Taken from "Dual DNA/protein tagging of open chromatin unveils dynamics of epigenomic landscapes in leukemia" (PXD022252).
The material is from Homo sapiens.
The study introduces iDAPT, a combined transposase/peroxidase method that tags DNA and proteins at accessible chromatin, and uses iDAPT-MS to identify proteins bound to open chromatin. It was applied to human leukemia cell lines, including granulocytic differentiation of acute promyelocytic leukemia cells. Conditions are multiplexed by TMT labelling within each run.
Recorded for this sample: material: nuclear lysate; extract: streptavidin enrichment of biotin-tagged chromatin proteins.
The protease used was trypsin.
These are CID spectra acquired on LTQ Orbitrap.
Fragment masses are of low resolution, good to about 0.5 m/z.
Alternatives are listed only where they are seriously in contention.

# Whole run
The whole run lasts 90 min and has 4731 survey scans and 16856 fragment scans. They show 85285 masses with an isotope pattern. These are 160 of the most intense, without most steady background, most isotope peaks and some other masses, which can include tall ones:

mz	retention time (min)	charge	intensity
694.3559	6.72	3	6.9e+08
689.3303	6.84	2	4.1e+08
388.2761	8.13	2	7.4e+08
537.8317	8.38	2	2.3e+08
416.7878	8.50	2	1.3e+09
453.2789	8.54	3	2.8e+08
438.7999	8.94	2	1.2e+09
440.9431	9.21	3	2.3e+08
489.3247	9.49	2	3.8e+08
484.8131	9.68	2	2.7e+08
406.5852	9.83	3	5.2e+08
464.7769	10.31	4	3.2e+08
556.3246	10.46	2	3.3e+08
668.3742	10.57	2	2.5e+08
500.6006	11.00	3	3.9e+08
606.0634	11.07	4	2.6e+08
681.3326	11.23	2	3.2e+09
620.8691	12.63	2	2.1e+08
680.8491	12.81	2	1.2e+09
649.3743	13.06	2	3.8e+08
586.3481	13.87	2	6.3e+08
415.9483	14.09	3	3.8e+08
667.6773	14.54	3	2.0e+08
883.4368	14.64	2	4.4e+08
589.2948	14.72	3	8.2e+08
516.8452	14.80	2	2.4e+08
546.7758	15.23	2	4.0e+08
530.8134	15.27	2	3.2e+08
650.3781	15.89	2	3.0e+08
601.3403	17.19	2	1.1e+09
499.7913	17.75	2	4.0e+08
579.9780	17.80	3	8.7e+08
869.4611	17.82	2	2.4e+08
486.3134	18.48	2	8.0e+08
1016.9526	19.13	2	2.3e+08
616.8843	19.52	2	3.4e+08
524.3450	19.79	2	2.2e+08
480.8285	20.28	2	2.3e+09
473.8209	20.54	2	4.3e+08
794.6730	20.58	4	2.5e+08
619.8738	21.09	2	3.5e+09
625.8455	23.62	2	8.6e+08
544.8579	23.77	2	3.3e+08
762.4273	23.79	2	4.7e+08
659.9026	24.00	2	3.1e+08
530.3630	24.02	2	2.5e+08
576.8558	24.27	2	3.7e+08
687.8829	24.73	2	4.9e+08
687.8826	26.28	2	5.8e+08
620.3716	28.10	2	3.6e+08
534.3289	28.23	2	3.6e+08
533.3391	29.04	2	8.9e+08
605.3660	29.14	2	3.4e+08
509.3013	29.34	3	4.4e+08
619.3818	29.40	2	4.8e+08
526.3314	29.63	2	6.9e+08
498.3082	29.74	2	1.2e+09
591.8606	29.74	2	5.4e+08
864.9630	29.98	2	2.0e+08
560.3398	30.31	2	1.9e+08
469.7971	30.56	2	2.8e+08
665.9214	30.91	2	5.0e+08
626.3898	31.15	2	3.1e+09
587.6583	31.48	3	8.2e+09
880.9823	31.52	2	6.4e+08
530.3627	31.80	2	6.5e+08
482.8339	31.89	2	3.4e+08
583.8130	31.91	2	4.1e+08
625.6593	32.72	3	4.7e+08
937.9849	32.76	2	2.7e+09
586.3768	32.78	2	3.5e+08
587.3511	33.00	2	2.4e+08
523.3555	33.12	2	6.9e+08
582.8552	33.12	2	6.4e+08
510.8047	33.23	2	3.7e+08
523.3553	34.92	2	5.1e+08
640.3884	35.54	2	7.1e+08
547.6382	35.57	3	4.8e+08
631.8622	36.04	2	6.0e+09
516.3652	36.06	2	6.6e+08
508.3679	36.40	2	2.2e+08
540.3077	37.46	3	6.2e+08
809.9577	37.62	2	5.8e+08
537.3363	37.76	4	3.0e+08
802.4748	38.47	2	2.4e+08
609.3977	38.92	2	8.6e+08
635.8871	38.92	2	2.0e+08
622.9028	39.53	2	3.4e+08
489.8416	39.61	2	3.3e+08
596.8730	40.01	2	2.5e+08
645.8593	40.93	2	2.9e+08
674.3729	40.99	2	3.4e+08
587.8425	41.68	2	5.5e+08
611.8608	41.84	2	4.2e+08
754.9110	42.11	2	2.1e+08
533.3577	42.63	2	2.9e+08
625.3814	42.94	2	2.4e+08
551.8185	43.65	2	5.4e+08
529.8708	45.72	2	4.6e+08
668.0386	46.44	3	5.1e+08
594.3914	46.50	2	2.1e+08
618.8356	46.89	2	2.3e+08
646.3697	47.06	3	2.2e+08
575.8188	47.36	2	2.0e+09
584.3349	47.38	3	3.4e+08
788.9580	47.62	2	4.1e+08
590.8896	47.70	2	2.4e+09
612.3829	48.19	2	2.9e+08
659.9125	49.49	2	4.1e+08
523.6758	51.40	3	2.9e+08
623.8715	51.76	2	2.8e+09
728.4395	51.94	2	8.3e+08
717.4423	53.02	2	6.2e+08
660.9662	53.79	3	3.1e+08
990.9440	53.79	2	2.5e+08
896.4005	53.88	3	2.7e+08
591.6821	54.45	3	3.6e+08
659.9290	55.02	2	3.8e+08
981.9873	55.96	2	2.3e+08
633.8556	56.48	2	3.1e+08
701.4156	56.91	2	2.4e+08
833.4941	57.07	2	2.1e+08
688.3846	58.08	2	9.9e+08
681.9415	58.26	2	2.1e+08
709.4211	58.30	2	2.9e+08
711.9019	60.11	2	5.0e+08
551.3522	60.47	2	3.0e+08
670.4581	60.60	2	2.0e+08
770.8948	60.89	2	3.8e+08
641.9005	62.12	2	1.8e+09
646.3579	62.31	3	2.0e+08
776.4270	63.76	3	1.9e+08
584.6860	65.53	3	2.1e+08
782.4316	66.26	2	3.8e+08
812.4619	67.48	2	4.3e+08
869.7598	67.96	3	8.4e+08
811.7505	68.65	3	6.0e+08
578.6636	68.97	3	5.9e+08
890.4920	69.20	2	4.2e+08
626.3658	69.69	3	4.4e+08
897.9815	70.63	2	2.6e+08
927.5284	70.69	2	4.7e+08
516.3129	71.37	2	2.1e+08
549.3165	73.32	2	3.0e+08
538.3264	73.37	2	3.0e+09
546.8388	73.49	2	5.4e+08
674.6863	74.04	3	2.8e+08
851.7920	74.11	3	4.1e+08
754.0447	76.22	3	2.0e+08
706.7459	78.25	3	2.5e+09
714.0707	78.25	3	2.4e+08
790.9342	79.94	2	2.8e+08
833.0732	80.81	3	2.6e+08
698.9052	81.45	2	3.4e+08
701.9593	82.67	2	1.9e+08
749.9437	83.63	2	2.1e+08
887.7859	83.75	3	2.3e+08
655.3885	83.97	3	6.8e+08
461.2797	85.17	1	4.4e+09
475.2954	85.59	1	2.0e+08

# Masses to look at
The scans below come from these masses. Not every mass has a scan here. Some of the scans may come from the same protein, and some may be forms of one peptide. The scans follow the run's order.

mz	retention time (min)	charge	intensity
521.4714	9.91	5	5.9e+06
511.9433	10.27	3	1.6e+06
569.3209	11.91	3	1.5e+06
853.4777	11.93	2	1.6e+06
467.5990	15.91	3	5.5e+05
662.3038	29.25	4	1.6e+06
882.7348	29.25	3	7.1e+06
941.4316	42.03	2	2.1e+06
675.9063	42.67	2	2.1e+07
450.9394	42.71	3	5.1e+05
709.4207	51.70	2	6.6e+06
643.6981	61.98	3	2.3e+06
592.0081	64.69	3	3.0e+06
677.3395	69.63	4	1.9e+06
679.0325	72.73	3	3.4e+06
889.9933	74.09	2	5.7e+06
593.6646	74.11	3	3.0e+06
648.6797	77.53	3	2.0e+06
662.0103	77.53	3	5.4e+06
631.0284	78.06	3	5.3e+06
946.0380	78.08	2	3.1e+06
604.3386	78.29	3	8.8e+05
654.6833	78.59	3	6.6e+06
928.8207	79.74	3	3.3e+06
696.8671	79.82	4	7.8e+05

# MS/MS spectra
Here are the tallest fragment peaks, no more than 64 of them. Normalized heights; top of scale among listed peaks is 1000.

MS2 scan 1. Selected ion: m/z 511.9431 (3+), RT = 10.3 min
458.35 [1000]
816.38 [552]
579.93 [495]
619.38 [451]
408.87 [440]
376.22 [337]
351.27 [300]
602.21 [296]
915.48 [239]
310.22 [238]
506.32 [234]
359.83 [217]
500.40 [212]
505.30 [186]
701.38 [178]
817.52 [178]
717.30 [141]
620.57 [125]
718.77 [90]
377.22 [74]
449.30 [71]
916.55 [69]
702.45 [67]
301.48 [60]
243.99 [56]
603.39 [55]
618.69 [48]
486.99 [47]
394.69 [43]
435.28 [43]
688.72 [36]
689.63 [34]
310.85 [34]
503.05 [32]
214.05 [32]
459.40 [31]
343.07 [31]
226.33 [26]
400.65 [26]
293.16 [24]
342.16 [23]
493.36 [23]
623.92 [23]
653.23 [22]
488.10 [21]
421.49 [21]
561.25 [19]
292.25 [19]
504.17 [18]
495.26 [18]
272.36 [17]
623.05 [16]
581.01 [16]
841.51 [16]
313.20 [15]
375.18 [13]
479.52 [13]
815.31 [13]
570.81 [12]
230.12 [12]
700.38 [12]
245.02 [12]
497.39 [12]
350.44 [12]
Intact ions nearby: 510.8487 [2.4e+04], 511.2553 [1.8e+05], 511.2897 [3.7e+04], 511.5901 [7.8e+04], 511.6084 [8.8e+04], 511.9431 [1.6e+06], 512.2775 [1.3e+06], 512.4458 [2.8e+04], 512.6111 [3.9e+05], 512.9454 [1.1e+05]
Interpretation: (+229.16)-EADGDVVNEK(+229.16) (0.99)
Source protein: Arginine/serine-rich protein PNISR (PNISR, Q8TF01)
Fragment ions: 376.22 -> y1 +K(+229.16) | 505.30 -> y2 +E | 619.38 -> y3 +N | 310.22 -> y3++ | 602.21 -> b4 | 717.30 -> b5 +D | 816.38 -> b6 +V | 408.87 -> b6++ | 915.48 -> b7 +V | 458.35 -> b7++ | 579.93 -> b9++ +NE | 701.38 -> y4-NH3 | 449.30 -> b7-H2O++ | 377.22 -> y1 isotope | 603.39 -> b4 isotope | 620.57 -> y3 isotope | 702.45 -> y4-NH3 isotope | 916.55 -> b7 isotope

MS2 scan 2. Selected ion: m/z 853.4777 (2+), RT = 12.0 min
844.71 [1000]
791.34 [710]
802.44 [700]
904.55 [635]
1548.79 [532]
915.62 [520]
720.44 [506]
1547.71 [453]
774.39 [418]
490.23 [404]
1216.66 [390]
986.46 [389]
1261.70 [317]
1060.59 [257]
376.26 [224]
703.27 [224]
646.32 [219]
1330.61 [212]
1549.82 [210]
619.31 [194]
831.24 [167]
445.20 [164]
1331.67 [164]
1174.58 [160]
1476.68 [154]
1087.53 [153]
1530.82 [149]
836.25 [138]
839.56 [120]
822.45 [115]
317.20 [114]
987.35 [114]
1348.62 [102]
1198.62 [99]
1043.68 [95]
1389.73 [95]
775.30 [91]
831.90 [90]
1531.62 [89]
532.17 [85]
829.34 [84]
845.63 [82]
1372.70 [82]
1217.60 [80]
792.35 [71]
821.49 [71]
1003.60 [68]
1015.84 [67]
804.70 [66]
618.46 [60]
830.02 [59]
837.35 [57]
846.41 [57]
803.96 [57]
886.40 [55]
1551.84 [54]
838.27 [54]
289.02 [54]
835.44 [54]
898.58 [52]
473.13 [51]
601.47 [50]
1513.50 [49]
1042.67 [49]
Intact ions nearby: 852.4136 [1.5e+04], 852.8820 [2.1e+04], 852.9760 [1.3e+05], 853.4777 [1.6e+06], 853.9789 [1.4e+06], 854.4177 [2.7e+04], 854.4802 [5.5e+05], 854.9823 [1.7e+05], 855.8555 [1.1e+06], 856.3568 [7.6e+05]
Interpretation: (+229.16)-SQSNGVLATENK(+229.16) (0.99)
Source protein: Lysine-specific demethylase 3B (KDM3B, Q7LBC6)
Fragment ions: 376.26 -> y1 +K(+229.16) | 490.23 -> y2 +N | 619.31 -> y3 +E | 720.44 -> y4 +T | 791.34 -> y5 +A | 904.55 -> y6 +L | 1003.60 -> y7 +V | 1060.59 -> y8 +G | 1174.58 -> y9 +N | 1261.70 -> y10 +S | 1389.73 -> y11 +Q | 317.20 -> b1 +(+229.16)-S | 445.20 -> b2 +Q | 532.17 -> b3 +S | 646.32 -> b4 +N | 703.27 -> b5 +G | 802.44 -> b6 +V | 915.62 -> b7 +L | 986.46 -> b8 +A | 1087.53 -> b9 +T | 1216.66 -> b10 +E | 1330.61 -> b11 +N | 473.13 -> y2-NH3 | 601.47 -> y3-H2O | 886.40 -> y6-H2O | 1042.67 -> y8-H2O | 1372.70 -> y11-NH3 | 898.58 -> b7-NH3 | 1198.62 -> b10-H2O | 618.46 -> a4 | 774.39 -> y5-NH3 or a6 | 844.71 -> prec-H2O++ | 792.35 -> y5 isotope | 987.35 -> b8 isotope | 1217.60 -> b10 isotope | 1331.67 -> b11 isotope

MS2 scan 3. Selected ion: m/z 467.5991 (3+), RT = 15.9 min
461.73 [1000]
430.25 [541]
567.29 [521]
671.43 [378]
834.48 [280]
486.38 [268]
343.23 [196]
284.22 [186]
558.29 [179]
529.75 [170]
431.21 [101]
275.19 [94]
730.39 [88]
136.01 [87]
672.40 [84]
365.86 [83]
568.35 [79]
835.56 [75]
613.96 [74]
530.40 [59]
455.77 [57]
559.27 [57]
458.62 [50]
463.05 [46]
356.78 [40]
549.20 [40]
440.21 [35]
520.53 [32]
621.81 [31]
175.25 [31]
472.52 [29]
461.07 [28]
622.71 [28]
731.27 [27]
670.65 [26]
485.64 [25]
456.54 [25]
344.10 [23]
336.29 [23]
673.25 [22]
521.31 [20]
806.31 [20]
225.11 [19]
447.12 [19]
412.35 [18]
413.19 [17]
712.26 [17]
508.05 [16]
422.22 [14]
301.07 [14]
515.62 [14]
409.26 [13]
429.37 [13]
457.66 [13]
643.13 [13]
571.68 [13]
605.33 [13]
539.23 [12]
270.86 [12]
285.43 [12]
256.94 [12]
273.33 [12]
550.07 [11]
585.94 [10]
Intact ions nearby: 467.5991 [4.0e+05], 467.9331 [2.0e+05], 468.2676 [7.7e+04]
Interpretation: (+229.16)-LSQLYHSPAR (0.99)
Source protein: ELAV-like protein 1 (ELAVL1, Q15717)
Fragment ions: 175.25 -> y1 +R | 567.29 -> y5 | 284.22 -> y5++ | 730.39 -> y6 +Y | 365.86 -> y6++ | 558.29 -> b3 +(+229.16)-LSQ | 671.43 -> b4 +L | 834.48 -> b5 +Y | 613.96 -> b9++ | 275.19 -> y5-H2O++ | 343.23 -> y3 or b1 | 430.25 -> y4 or b2 | 486.38 -> y8++ or b6++ | 529.75 -> y9++ or b7++ | 461.73 -> prec-H2O+++ | 136.01 -> imm Y | 559.27 -> b3 isotope | 568.35 -> y5 isotope | 672.40 -> b4 isotope | 731.27 -> y6 isotope | 835.56 -> b5 isotope

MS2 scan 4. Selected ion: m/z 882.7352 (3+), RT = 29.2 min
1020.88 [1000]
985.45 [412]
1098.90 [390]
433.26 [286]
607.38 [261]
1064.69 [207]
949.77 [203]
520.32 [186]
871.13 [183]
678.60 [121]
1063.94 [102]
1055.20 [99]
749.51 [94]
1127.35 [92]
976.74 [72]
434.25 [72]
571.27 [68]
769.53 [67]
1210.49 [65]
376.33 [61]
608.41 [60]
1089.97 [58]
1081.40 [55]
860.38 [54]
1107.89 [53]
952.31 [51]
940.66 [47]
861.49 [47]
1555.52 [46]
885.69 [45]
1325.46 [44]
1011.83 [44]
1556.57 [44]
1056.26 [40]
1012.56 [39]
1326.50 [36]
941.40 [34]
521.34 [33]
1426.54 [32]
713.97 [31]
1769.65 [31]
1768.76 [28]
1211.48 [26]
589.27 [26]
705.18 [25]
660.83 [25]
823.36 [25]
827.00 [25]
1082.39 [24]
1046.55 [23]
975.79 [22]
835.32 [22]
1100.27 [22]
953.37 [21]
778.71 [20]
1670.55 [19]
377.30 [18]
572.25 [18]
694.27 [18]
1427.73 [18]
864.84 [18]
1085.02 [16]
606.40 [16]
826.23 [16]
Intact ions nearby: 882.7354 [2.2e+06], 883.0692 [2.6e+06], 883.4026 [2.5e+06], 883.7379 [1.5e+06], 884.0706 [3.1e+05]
Interpretation: (+229.16)-FDSDEEEEDTENVEAASSGK(+229.16) (0.99)
Source protein: Arginine/serine-rich protein PNISR (PNISR, Q8TF01)
Fragment ions: 376.33 -> y1 +K(+229.16) | 433.26 -> y2 +G | 520.32 -> y3 +S | 607.38 -> y4 +S | 678.60 -> y5 +A | 749.51 -> y6 +A | 694.27 -> b4 | 823.36 -> b5 +E | 952.31 -> b6 +E | 1081.40 -> b7 +E | 1210.49 -> b8 +E | 1325.46 -> b9 +D | 1426.54 -> b10 +T | 713.97 -> b10++ | 1555.52 -> b11 +E | 835.32 -> b12++ +N | 1768.76 -> b13 +V | 949.77 -> b14++ +E | 1020.88 -> b16++ +AA | 1063.94 -> b17++ +S | 589.27 -> y4-H2O | 860.38 -> y7-H2O | 1055.20 -> b17-H2O++ | 1098.90 -> b18-H2O++ | 434.25 -> y2 isotope | 521.34 -> y3 isotope | 608.41 -> y4 isotope | 953.37 -> b6 isotope | 1082.39 -> b7 isotope | 1211.48 -> b8 isotope | 1326.50 -> b9 isotope | 1427.73 -> b10 isotope | 1556.57 -> b11 isotope | 1769.65 -> b13 isotope

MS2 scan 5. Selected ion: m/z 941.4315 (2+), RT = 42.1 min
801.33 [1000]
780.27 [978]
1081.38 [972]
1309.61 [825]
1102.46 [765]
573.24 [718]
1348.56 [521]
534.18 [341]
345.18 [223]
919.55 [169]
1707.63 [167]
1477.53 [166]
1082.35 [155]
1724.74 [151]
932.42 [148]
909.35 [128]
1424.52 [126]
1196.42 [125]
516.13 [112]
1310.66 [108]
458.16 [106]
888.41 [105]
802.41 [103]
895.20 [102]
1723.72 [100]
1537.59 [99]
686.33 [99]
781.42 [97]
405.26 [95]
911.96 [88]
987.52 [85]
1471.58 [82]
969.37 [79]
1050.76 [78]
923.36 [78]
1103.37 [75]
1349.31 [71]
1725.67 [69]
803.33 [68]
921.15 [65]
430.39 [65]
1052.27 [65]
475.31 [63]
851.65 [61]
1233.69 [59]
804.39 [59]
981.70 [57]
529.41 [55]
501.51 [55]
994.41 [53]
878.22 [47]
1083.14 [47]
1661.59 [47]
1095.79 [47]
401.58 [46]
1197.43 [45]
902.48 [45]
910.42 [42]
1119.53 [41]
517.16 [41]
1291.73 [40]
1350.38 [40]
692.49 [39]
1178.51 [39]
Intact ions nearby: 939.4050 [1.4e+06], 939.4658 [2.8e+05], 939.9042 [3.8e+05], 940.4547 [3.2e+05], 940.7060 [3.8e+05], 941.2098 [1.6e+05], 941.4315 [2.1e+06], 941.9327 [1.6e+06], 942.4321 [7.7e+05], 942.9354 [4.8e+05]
Interpretation: (+229.16)-DIDLDSVDMDETER (0.99)
Source protein: Protein FAM193A (FAM193A, P78312)
Fragment ions: 405.26 -> y3 +TER | 534.18 -> y4 +E | 780.27 -> y6 +MD | 895.20 -> y7 +D | 994.41 -> y8 +V | 1081.38 -> y9 +S | 1196.42 -> y10 +D | 1309.61 -> y11 +L | 1424.52 -> y12 +D | 1537.59 -> y13 +I | 345.18 -> b1 +(+229.16)-D | 458.16 -> b2 +I | 573.24 -> b3 +D | 686.33 -> b4 +L | 801.33 -> b5 +D | 888.41 -> b6 +S | 987.52 -> b7 +V | 1102.46 -> b8 +D | 1233.69 -> b9 +M | 1348.56 -> b10 +D | 1477.53 -> b11 +E | 1707.63 -> b13 +TE | 516.13 -> y4-H2O | 878.22 -> y7-NH3 | 1178.51 -> y10-H2O | 969.37 -> b7-H2O | 932.42 -> prec-H2O++ | 781.42 -> y6 isotope | 802.41 -> b5 isotope | 1082.35 -> y9 isotope | 1103.37 -> b8 isotope | 1197.43 -> y10 isotope | 1310.66 -> y11 isotope

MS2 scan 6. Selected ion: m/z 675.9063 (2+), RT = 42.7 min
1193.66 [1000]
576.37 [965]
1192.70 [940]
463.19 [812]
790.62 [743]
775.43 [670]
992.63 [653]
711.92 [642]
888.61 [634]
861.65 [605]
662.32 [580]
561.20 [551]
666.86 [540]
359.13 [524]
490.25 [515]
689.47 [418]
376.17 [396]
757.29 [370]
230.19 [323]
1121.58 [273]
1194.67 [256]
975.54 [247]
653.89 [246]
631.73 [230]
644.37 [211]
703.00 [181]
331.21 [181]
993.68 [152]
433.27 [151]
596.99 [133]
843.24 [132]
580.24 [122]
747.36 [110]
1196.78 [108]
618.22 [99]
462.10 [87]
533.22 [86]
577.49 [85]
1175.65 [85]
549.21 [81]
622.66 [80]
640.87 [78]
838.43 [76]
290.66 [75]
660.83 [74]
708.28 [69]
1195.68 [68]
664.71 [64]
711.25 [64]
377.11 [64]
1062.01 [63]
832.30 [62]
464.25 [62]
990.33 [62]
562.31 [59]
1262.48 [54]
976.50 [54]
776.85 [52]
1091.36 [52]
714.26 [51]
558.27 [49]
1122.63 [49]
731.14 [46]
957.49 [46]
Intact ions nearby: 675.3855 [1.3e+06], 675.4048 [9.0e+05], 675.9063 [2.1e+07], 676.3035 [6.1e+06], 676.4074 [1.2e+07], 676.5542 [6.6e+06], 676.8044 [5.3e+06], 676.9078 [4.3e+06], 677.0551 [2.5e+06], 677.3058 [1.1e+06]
Interpretation: (+229.16)-EMATILSK(+229.16) (0.99)
Source protein: Cyclin-C (CCNC, P24863)
Fragment ions: 376.17 -> y1 +K(+229.16) | 463.19 -> y2 +S | 576.37 -> y3 +L | 689.47 -> y4 +I | 790.62 -> y5 +T | 861.65 -> y6 +A | 992.63 -> y7 +M | 359.13 -> b1 +(+229.16)-E | 490.25 -> b2 +M | 561.20 -> b3 +A | 662.32 -> b4 +T | 775.43 -> b5 +I | 888.61 -> b6 +L | 975.54 -> b7 +S | 558.27 -> y3-H2O | 644.37 -> b4-H2O | 957.49 -> b7-H2O | 331.21 -> a1 | 462.10 -> a2 | 533.22 -> a3 | 747.36 -> a5 | 666.86 -> prec-H2O++ | 377.11 -> y1 isotope | 464.25 -> y2 isotope | 562.31 -> b3 isotope | 577.49 -> y3 isotope | 976.50 -> b7 isotope | 993.68 -> y7 isotope

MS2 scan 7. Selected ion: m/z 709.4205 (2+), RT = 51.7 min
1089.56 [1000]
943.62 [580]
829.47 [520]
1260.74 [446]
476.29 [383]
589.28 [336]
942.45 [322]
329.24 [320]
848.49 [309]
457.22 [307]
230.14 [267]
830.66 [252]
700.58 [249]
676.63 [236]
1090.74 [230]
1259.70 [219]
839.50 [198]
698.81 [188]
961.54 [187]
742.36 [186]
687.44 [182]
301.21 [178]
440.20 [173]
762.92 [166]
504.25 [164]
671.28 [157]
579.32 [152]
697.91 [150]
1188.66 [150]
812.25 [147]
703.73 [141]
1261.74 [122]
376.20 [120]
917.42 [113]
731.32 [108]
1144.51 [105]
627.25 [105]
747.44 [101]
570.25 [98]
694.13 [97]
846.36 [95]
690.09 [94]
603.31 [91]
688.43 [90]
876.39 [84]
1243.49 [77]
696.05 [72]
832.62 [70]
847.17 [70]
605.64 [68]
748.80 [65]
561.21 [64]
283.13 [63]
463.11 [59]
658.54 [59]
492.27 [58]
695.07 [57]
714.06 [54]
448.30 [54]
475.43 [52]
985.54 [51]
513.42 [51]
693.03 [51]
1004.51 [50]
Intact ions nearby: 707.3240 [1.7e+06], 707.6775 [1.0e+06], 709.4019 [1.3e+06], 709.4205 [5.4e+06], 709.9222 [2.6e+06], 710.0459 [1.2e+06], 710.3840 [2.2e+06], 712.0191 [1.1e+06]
Interpretation: unassigned

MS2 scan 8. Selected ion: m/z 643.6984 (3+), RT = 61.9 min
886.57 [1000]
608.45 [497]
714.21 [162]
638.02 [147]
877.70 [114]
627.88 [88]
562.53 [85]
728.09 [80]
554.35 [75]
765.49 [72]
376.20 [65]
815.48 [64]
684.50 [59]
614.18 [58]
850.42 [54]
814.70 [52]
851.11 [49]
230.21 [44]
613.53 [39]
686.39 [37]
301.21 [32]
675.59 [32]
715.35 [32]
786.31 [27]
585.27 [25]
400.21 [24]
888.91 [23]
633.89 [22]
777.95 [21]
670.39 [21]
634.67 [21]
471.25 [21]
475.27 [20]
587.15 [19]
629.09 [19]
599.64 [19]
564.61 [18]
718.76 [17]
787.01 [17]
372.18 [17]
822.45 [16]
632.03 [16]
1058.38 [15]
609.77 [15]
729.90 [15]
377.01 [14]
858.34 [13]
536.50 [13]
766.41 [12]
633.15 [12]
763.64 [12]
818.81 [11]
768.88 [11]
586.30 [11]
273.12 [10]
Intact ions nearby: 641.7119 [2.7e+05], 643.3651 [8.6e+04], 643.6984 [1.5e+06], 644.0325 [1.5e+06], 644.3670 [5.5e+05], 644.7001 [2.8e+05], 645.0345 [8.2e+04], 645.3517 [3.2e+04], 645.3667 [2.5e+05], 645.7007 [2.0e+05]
Interpretation: no confident match

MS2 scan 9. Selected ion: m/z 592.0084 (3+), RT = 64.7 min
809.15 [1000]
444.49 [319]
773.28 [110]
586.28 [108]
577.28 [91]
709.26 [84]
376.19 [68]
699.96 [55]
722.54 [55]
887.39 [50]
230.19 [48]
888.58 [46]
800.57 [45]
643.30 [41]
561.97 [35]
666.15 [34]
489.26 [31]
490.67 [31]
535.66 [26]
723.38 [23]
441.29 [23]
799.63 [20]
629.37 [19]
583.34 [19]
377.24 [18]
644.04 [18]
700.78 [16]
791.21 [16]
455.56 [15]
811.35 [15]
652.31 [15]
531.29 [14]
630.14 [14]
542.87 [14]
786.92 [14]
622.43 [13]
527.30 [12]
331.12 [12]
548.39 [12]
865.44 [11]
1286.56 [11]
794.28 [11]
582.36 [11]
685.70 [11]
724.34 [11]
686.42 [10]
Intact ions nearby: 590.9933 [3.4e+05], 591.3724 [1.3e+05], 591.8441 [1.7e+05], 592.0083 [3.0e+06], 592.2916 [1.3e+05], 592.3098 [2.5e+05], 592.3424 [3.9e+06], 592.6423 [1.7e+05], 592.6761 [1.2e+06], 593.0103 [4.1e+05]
Interpretation: (+229.16)-TLSVQEAAAYLK(+229.16), carrying a sodium ion in place of a proton (+21.982 Da) at an undetermined site (0.90)
Source protein: Inner nuclear membrane protein Man1 (LEMD3, Q9Y2U8)
Fragment ions: 376.19 -> y1 +K(+229.16) | 489.26 -> y2 +L | 865.44 -> y6 | 666.15 -> y10++ | 722.54 -> y11++ +L | 444.49 -> b2 +(+229.16)-TL | 490.67 -> b7++ | 561.97 -> b9++ +AA | 643.30 -> b10++ +Y | 699.96 -> b11++ +L | 586.28 -> prec-H2O+++ | 377.24 -> y1 isotope

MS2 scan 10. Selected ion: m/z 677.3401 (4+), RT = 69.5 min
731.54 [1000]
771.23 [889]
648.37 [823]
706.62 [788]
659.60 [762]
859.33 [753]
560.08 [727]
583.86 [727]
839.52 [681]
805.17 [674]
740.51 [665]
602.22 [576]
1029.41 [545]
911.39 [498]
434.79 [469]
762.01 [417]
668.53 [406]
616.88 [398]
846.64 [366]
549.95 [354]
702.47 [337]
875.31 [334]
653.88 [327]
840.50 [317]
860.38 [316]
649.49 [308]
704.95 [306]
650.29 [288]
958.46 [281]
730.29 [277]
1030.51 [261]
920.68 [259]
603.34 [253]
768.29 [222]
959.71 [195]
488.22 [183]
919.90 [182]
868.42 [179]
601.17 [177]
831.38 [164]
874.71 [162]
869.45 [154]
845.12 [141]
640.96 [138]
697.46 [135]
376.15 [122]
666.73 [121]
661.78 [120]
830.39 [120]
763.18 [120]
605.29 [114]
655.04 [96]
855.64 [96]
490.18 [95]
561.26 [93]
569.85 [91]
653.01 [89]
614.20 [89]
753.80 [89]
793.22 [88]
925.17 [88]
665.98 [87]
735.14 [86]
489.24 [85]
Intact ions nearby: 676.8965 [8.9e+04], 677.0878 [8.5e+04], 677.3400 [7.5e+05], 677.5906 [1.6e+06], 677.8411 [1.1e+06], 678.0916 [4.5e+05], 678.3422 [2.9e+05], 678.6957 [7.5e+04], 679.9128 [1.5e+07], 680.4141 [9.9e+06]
Interpretation: (+229.16)-EELEEVAHELAETEHENTVLR (0.99)
Source protein: Outer dense fiber protein 2 (ODF2, Q5BJF6)
Fragment ions: 602.22 -> y5 | 868.42 -> y7 +HE | 614.20 -> y10++ +ETE | 706.62 -> y12++ +LA | 771.23 -> y13++ +E | 839.52 -> y14++ +H | 560.08 -> y14+++ | 875.31 -> y15++ +A | 616.88 -> y16+++ +V | 601.17 -> b3 +(+229.16)-EEL | 730.29 -> b4 +E | 859.33 -> b5 +E | 958.46 -> b6 +V | 1029.41 -> b7 +A | 648.37 -> b9++ +HE | 704.95 -> b10++ +L | 805.17 -> b12++ +AE | 855.64 -> b13++ +T | 919.90 -> b14++ +E | 488.22 -> y4 or b2 | 583.86 -> b8++ or y15+++ | 659.60 -> b15+++ or y17+++ | 731.54 -> y6 or b11-H2O++ | 603.34 -> y5 isotope | 860.38 -> b5 isotope | 1030.51 -> b7 isotope

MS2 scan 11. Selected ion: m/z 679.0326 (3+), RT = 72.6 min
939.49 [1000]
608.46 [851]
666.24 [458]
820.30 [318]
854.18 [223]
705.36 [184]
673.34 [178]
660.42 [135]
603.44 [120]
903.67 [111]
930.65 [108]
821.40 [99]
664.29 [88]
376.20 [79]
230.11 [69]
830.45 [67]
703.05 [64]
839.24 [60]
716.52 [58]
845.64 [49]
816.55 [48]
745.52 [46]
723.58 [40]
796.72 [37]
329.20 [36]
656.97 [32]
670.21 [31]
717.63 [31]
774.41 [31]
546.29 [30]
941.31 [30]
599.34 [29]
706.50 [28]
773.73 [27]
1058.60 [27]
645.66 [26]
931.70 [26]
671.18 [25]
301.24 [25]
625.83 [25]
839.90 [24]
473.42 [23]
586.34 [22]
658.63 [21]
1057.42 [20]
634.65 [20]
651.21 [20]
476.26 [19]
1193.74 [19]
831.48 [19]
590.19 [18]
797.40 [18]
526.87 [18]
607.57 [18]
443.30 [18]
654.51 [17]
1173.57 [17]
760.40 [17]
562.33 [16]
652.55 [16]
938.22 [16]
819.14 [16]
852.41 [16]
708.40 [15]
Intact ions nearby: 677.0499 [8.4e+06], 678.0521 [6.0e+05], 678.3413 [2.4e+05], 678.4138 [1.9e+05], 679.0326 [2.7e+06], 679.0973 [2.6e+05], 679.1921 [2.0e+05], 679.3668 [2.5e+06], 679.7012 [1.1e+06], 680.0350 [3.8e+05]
Interpretation: no peptide assigned

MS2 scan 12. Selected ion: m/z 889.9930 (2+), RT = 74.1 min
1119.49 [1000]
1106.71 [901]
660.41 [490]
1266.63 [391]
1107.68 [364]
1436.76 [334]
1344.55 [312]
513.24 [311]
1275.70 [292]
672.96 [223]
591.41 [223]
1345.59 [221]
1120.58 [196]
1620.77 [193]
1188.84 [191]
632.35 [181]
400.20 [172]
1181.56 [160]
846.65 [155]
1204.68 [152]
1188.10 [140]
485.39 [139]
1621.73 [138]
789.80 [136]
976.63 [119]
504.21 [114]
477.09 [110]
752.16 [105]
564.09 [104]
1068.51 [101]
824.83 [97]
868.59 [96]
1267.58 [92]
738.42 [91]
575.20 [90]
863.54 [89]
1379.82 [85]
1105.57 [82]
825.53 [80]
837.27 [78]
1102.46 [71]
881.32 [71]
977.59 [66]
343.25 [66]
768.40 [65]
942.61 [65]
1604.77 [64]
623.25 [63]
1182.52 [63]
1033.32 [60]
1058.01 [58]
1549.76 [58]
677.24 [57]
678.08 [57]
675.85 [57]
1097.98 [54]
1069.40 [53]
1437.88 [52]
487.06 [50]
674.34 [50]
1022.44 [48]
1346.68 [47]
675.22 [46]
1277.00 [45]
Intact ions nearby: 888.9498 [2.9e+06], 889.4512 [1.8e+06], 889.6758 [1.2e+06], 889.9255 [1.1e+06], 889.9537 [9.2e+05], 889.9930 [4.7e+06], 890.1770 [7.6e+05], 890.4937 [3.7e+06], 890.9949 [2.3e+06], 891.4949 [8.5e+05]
Interpretation: (+229.16)-LGLFPANYVAPMTR (0.99)
Source protein: GRB2-related adapter protein 2 (GRAP2, O75791)
Fragment ions: 504.21 -> y4 | 575.20 -> y5 +A | 674.34 -> y6 +V | 837.27 -> y7 +Y | 1022.44 -> y9 +AN | 1119.49 -> y10 +P | 1266.63 -> y11 +F | 1379.82 -> y12 +L | 1436.76 -> y13 +G | 343.25 -> b1 +(+229.16)-L | 400.20 -> b2 +G | 513.24 -> b3 +L | 660.41 -> b4 +F | 942.61 -> b7 +PAN | 1105.57 -> b8 +Y | 1204.68 -> b9 +V | 1275.70 -> b10 +A | 1604.77 -> b13 +PMT | 1102.46 -> y10-NH3 | 485.39 -> a3 | 632.35 -> a4 | 1120.58 -> y10 isotope | 1267.58 -> y11 isotope | 1437.88 -> y13 isotope

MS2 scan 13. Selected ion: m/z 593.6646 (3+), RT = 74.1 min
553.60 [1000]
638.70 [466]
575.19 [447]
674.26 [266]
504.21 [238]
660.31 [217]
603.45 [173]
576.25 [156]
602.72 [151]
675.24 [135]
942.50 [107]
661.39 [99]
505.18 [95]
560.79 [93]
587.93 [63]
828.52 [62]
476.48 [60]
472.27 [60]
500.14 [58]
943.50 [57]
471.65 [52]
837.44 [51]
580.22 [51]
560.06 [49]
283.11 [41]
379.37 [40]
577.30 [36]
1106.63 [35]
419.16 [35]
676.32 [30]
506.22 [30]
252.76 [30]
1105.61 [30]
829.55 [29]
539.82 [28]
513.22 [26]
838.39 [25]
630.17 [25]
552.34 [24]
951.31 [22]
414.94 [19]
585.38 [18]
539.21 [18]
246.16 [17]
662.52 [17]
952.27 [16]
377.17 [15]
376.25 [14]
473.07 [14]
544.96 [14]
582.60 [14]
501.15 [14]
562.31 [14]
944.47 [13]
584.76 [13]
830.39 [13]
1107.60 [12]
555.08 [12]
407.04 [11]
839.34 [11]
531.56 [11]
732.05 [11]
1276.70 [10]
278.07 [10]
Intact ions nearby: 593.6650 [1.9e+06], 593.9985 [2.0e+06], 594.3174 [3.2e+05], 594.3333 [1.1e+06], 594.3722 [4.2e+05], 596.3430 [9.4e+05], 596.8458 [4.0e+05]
The same neutral mass as scan 12, at another charge and at about the same time. Shared peaks include that scan's b3, b4, b7, b8, y4, y5, y6 and y7.
Interpretation: (+229.16)-LGLFPANYVAPMTR (0.99)
Source protein: GRB2-related adapter protein 2 (GRAP2, O75791)
Fragment ions: 504.21 -> y4 | 252.76 -> y4++ | 575.19 -> y5 +A | 674.26 -> y6 +V | 837.44 -> y7 +Y | 419.16 -> y7++ | 951.31 -> y8 +N | 476.48 -> y8++ | 513.22 -> b3 +(+229.16)-LGL | 660.31 -> b4 +F | 828.52 -> b6 +PA | 942.50 -> b7 +N | 471.65 -> b7++ | 1105.61 -> b8 +Y | 553.60 -> b8++ | 602.72 -> b9++ +V | 638.70 -> b10++ +A | 587.93 -> prec-H2O+++ | 505.18 -> y4 isotope | 576.25 -> y5 isotope | 661.39 -> b4 isotope | 675.24 -> y6 isotope | 829.55 -> b6 isotope | 838.39 -> y7 isotope | 943.50 -> b7 isotope | 952.27 -> y8 isotope

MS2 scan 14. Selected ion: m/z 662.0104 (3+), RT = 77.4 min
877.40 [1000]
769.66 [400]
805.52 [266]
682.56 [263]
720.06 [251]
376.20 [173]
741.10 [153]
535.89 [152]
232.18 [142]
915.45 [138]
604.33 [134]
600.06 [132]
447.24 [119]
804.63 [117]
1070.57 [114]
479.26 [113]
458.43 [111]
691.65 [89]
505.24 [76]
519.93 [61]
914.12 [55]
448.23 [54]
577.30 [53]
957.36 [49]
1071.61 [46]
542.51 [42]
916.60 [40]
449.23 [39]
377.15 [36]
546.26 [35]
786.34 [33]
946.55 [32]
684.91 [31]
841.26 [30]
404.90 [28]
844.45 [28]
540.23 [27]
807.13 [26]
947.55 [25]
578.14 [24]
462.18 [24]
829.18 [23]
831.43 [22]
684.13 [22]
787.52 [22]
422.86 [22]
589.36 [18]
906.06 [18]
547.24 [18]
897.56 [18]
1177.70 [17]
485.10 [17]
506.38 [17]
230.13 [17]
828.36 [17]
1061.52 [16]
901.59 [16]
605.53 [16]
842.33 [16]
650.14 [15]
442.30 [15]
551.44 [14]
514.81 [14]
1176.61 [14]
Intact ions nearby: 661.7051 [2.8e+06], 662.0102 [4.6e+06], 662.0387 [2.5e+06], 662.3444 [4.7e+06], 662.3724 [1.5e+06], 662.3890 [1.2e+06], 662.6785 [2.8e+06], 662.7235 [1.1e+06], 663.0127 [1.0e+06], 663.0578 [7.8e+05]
Interpretation: (+229.16)-VIFLEDDDVAAVVDGR + a sodium ion in place of a proton (+21.982 Da) (site open) (0.40); or other (0.60)
Source protein: Glutamine--fructose-6-phosphate aminotransferase [isomerizing] 1 (GFPT1, Q06210), if the peptide is right
Fragment ions: 232.18 -> y2 +GR | 786.34 -> y8 | 462.18 -> y9++ +D(+21.98) | 519.93 -> y10++ +D | 577.30 -> y11++ +D | 831.43 -> b5 | 946.55 -> b6 +D | 600.06 -> b8++ +DD(+21.98) | 684.91 -> b10++ +VA | 769.66 -> b12++ +AV | 877.40 -> b14++ +VD | 787.52 -> y8 isotope

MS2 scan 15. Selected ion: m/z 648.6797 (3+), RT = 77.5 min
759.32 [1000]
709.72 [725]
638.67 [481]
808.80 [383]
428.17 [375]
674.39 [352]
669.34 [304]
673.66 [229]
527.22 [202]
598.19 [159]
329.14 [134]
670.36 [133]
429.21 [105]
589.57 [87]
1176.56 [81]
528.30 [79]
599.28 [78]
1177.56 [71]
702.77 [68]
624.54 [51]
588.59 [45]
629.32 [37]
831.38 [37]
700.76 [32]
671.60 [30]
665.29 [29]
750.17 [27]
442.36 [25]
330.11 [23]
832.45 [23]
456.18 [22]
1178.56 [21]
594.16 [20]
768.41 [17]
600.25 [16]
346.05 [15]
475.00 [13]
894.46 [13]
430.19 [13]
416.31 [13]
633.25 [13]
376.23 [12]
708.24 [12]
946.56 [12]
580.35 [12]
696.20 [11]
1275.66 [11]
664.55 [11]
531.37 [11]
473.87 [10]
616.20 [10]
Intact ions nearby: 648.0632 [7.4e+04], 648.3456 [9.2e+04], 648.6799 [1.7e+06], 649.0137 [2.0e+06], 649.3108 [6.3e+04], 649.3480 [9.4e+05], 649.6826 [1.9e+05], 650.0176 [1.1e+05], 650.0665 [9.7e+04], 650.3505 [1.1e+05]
Interpretation: (+229.16)-VIFLEDDDVAAVVD(-18.01)GR (0.80); or other (0.20)
Source protein: Glutamine--fructose-6-phosphate aminotransferase [isomerizing] 1 (GFPT1, Q06210), if the peptide is right
Fragment ions: 329.14 -> y3 +D(-18.01)GR | 428.17 -> y4 +V | 527.22 -> y5 +V | 598.19 -> y6 +A | 669.34 -> y7 +A | 768.41 -> y8 +V | 831.38 -> b5 | 1176.56 -> b8 +DDD | 1275.66 -> b9 +V | 638.67 -> b9++ | 673.66 -> b10++ +A | 709.72 -> b11++ +A | 759.32 -> b12++ +V | 629.32 -> b9-H2O++ | 808.80 -> y15++ or b13++ | 429.21 -> y4 isotope | 528.30 -> y5 isotope | 599.28 -> y6 isotope | 670.36 -> y7 isotope | 832.45 -> b5 isotope | 1177.56 -> b8 isotope

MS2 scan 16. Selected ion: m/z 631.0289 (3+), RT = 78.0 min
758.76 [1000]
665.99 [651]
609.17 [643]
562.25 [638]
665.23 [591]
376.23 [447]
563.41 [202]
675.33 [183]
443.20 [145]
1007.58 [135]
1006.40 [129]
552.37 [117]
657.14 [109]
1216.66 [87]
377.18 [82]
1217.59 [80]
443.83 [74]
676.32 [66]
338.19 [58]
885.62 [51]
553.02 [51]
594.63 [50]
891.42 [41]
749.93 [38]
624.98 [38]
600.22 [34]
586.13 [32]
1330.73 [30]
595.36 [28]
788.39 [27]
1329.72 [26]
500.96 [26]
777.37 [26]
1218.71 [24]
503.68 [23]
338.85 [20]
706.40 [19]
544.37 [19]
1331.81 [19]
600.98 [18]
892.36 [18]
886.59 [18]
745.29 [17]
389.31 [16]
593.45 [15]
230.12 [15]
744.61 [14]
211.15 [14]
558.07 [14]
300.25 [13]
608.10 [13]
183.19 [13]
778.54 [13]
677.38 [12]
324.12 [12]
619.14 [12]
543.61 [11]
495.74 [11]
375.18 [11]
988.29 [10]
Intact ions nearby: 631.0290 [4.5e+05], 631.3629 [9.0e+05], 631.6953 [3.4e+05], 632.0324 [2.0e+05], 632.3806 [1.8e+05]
Interpretation: (+229.16)-FSELANDPILWK(+229.16) (0.99)
Source protein: F-box only protein 11 (FBXO11, Q86XK2)
Fragment ions: 376.23 -> y1 +K(+229.16) | 562.25 -> y2 +W | 675.33 -> y3 +L | 338.19 -> y3++ | 788.39 -> y4 +I | 885.62 -> y5 +P | 443.20 -> y5++ | 500.96 -> y6++ +D | 777.37 -> b5 | 891.42 -> b6 +N | 1006.40 -> b7 +D | 503.68 -> b7++ | 552.37 -> b8++ +P | 1216.66 -> b9 +I | 609.17 -> b9++ | 1329.72 -> b10 +L | 665.23 -> b10++ | 758.76 -> b11++ +W | 657.14 -> b10-NH3++ or y3-H2O | 624.98 -> prec-H2O+++ | 563.41 -> y2 isotope | 676.32 -> y3 isotope | 778.54 -> b5 isotope | 886.59 -> y5 isotope | 892.36 -> b6 isotope | 1217.59 -> b9 isotope

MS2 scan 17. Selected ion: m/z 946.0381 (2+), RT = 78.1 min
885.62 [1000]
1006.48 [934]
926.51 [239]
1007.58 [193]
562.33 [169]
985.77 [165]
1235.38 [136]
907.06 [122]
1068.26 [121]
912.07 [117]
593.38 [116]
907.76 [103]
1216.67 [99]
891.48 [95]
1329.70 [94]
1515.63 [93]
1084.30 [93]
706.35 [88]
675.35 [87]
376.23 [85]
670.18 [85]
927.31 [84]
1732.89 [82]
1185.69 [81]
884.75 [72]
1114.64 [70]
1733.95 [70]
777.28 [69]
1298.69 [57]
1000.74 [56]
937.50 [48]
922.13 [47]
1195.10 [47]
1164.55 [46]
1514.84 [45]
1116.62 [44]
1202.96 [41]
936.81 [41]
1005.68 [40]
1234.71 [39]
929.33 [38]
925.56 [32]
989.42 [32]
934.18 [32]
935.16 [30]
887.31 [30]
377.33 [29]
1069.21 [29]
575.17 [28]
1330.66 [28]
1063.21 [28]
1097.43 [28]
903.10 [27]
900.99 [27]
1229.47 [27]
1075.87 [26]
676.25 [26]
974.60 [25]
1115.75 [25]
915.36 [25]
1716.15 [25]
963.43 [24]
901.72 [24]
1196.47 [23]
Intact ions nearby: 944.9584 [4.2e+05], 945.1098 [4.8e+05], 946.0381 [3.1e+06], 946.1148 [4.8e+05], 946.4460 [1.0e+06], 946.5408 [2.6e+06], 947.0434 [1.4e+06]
The same neutral mass as scan 16, in a different charge state and at about the same time. Shared peaks include scan 16's b6, b7, b9, b10, y1, y2, y3 and y5.
Interpretation: (+229.16)-FSELANDPILWK(+229.16) (0.99)
Source protein: F-box only protein 11 (FBXO11, Q86XK2)
Fragment ions: 376.23 -> y1 +K(+229.16) | 562.33 -> y2 +W | 675.35 -> y3 +L | 885.62 -> y5 +PI | 1114.64 -> y7 +ND | 1185.69 -> y8 +A | 1298.69 -> y9 +L | 1514.84 -> y11 +SE | 593.38 -> b3 +(+229.16)-FSE | 706.35 -> b4 +L | 777.28 -> b5 +A | 891.48 -> b6 +N | 1006.48 -> b7 +D | 1216.67 -> b9 +PI | 1329.70 -> b10 +L | 575.17 -> b3-H2O | 989.42 -> b7-NH3 | 676.25 -> y3 isotope | 1007.58 -> b7 isotope | 1115.75 -> y7 isotope | 1330.66 -> b10 isotope

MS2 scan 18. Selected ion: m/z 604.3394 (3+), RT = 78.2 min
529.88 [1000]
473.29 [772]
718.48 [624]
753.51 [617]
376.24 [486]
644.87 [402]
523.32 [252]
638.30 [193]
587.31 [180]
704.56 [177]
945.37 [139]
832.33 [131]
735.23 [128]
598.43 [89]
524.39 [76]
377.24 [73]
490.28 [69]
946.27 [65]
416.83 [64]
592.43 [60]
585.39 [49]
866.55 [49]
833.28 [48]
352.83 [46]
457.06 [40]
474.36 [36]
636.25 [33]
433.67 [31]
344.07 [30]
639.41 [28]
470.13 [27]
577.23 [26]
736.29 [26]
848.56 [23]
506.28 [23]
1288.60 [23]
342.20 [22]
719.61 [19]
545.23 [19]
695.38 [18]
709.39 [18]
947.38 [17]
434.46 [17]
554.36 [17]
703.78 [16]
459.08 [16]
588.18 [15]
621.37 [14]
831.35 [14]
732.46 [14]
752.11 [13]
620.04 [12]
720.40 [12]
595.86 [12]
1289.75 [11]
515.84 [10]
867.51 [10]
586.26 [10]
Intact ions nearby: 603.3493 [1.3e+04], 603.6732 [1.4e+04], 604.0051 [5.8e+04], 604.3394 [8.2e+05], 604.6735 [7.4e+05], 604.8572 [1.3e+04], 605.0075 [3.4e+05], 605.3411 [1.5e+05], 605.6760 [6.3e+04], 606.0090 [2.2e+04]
Interpretation: (+229.16)-EM(+15.99)VVQLLDDFK(+229.16) (0.99)
Source protein: SRSF protein kinase 1 (SRPK1, Q96SB4)
Fragment ions: 376.24 -> y1 +K(+229.16) | 523.32 -> y2 +F | 638.30 -> y3 +D | 753.51 -> y4 +D | 866.55 -> y5 +L | 433.67 -> y5++ | 490.28 -> y6++ +L | 704.56 -> b4 | 832.33 -> b5 +Q | 416.83 -> b5++ | 945.37 -> b6 +L | 473.29 -> b6++ | 529.88 -> b7++ +L | 1288.60 -> b9 +DD | 644.87 -> b9++ | 718.48 -> b10++ +F | 735.23 -> y4-H2O | 577.23 -> a3 | 587.31 -> b8++ or b3-H2O | 598.43 -> prec-H2O+++ | 524.39 -> y2 isotope | 639.41 -> y3 isotope | 833.28 -> b5 isotope | 867.51 -> y5 isotope | 946.27 -> b6 isotope | 1289.75 -> b9 isotope

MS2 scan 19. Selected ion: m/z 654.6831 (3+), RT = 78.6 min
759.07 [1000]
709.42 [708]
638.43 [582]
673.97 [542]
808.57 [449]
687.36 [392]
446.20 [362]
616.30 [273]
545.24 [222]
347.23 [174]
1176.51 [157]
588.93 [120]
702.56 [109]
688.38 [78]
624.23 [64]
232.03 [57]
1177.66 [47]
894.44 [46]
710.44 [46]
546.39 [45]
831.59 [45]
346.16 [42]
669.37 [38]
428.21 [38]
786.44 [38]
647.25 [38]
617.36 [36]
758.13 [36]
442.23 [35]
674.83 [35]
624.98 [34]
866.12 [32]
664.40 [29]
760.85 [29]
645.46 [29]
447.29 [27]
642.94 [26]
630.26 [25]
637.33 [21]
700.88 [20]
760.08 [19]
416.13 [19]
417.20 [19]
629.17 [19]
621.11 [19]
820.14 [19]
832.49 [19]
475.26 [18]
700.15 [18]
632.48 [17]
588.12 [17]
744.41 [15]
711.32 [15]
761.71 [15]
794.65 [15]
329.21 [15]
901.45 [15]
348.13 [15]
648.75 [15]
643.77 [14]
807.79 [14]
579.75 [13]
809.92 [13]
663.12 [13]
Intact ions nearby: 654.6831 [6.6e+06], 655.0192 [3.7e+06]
Interpretation: (+229.16)-VIFLEDDDVAAVVDGR (0.99)
Source protein: Glutamine--fructose-6-phosphate aminotransferase [isomerizing] 1 (GFPT1, Q06210)
Fragment ions: 232.03 -> y2 +GR | 347.23 -> y3 +D | 446.20 -> y4 +V | 545.24 -> y5 +V | 616.30 -> y6 +A | 687.36 -> y7 +A | 786.44 -> y8 +V | 760.85 -> y14++ | 702.56 -> b4 | 831.59 -> b5 +E | 1176.51 -> b8 +DDD | 588.93 -> b8++ | 638.43 -> b9++ +V | 673.97 -> b10++ +A | 709.42 -> b11++ +A | 759.07 -> b12++ +V | 808.57 -> b13++ +V | 866.12 -> b14++ +D | 894.44 -> b15++ +G | 428.21 -> y4-H2O | 669.37 -> y7-H2O | 447.29 -> y4 isotope | 546.39 -> y5 isotope | 617.36 -> y6 isotope | 688.38 -> y7 isotope | 832.49 -> b5 isotope | 1177.66 -> b8 isotope

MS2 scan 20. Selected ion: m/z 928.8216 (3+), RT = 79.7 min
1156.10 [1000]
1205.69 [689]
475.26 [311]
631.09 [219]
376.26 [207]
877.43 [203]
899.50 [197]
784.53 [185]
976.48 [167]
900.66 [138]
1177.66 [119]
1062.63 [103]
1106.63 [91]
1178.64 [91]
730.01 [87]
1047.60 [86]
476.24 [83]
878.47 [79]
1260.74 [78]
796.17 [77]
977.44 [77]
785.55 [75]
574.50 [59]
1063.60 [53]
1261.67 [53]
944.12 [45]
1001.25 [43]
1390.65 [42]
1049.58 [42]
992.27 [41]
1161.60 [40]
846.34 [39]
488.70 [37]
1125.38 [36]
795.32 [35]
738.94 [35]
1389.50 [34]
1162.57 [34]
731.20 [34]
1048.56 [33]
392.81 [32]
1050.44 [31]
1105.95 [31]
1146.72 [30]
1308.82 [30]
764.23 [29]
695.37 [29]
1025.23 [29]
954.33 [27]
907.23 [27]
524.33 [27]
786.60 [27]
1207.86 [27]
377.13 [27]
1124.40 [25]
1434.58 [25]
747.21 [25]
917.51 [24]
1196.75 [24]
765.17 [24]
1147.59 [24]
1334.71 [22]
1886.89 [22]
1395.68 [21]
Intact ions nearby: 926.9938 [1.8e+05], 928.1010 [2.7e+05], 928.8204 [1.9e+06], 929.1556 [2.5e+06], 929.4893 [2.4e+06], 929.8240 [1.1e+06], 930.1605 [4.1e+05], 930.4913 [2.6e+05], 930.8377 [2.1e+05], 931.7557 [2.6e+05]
Interpretation: (+229.16)-EGNYAIVANVESMDYDPLVVK(+229.16) (0.99)
Source protein: Exocyst complex component 4 (EXOC4, Q96A65)
Fragment ions: 376.26 -> y1 +K(+229.16) | 475.26 -> y2 +V | 574.50 -> y3 +V | 784.53 -> y5 +PL | 392.81 -> y5++ | 899.50 -> y6 +D | 1062.63 -> y7 +Y | 1177.66 -> y8 +D | 1308.82 -> y9 +M | 1395.68 -> y10 +S | 764.23 -> b5 | 877.43 -> b6 +I | 976.48 -> b7 +V | 1047.60 -> b8 +A | 1161.60 -> b9 +N | 1260.74 -> b10 +V | 631.09 -> b10++ | 695.37 -> b11++ +E | 738.94 -> b12++ +S | 1049.58 -> b17++ | 1105.95 -> b18++ +L | 730.01 -> b12-H2O++ | 1146.72 -> b19-H2O++ | 377.13 -> y1 isotope | 476.24 -> y2 isotope | 785.55 -> y5 isotope | 878.47 -> b6 isotope | 900.66 -> y6 isotope | 977.44 -> b7 isotope | 1048.56 -> b8 isotope | 1063.60 -> y7 isotope | 1162.57 -> b9 isotope | 1178.64 -> y8 isotope | 1261.67 -> b10 isotope

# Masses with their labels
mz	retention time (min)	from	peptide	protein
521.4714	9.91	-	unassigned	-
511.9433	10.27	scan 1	(+229.16)-EADGDVVNEK(+229.16)	PNISR
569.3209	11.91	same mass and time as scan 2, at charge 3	(+229.16)-SQSNGVLATENK(+229.16)	KDM3B
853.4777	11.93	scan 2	(+229.16)-SQSNGVLATENK(+229.16)	KDM3B
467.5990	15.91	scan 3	(+229.16)-LSQLYHSPAR	ELAVL1
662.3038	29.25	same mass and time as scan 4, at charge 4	(+229.16)-FDSDEEEEDTENVEAASSGK(+229.16)	PNISR
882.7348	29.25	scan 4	(+229.16)-FDSDEEEEDTENVEAASSGK(+229.16)	PNISR
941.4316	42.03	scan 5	(+229.16)-DIDLDSVDMDETER	FAM193A
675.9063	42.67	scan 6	(+229.16)-EMATILSK(+229.16)	CCNC
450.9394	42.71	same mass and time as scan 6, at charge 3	(+229.16)-EMATILSK(+229.16)	CCNC
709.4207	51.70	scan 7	unassigned	-
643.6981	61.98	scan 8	unassigned	-
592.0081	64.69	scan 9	(+229.16)-TLSVQEAAAYLK(+229.16), carrying a sodium ion in place of a proton (+21.982 Da) at an undetermined site	LEMD3
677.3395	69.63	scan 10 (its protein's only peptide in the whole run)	(+229.16)-EELEEVAHELAETEHENTVLR	ODF2 (rests on one peptide)
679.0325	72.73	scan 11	unassigned	-
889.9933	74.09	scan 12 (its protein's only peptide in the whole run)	(+229.16)-LGLFPANYVAPMTR	GRAP2 (rests on one peptide)
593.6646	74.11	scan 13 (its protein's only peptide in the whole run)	(+229.16)-LGLFPANYVAPMTR	GRAP2 (rests on one peptide)
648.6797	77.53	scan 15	(+229.16)-VIFLEDDDVAAVVD(-18.01)GR (uncertain)	GFPT1, if the peptide is right
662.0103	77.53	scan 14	(+229.16)-VIFLEDDDVAAVVDGR plus a sodium ion in place of a proton (+21.982 Da), site not determined (only a guess)	GFPT1, if the peptide is right
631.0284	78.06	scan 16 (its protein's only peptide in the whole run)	(+229.16)-FSELANDPILWK(+229.16)	FBXO11 (rests on one peptide)
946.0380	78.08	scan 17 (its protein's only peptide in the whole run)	(+229.16)-FSELANDPILWK(+229.16)	FBXO11 (rests on one peptide)
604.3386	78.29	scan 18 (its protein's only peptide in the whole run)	(+229.16)-EM(+15.99)VVQLLDDFK(+229.16)	SRPK1 (rests on one peptide)
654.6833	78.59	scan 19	(+229.16)-VIFLEDDDVAAVVDGR	GFPT1
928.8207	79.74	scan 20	(+229.16)-EGNYAIVANVESMDYDPLVVK(+229.16)	EXOC4
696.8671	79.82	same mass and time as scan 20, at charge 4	(+229.16)-EGNYAIVANVESMDYDPLVVK(+229.16)	EXOC4

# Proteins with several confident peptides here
- Scans 1 and 4: 2 peptides of Arginine/serine-rich protein PNISR (PNISR, Q8TF01). These scans cover residues 288-307 and 473-482 of its 805 residues.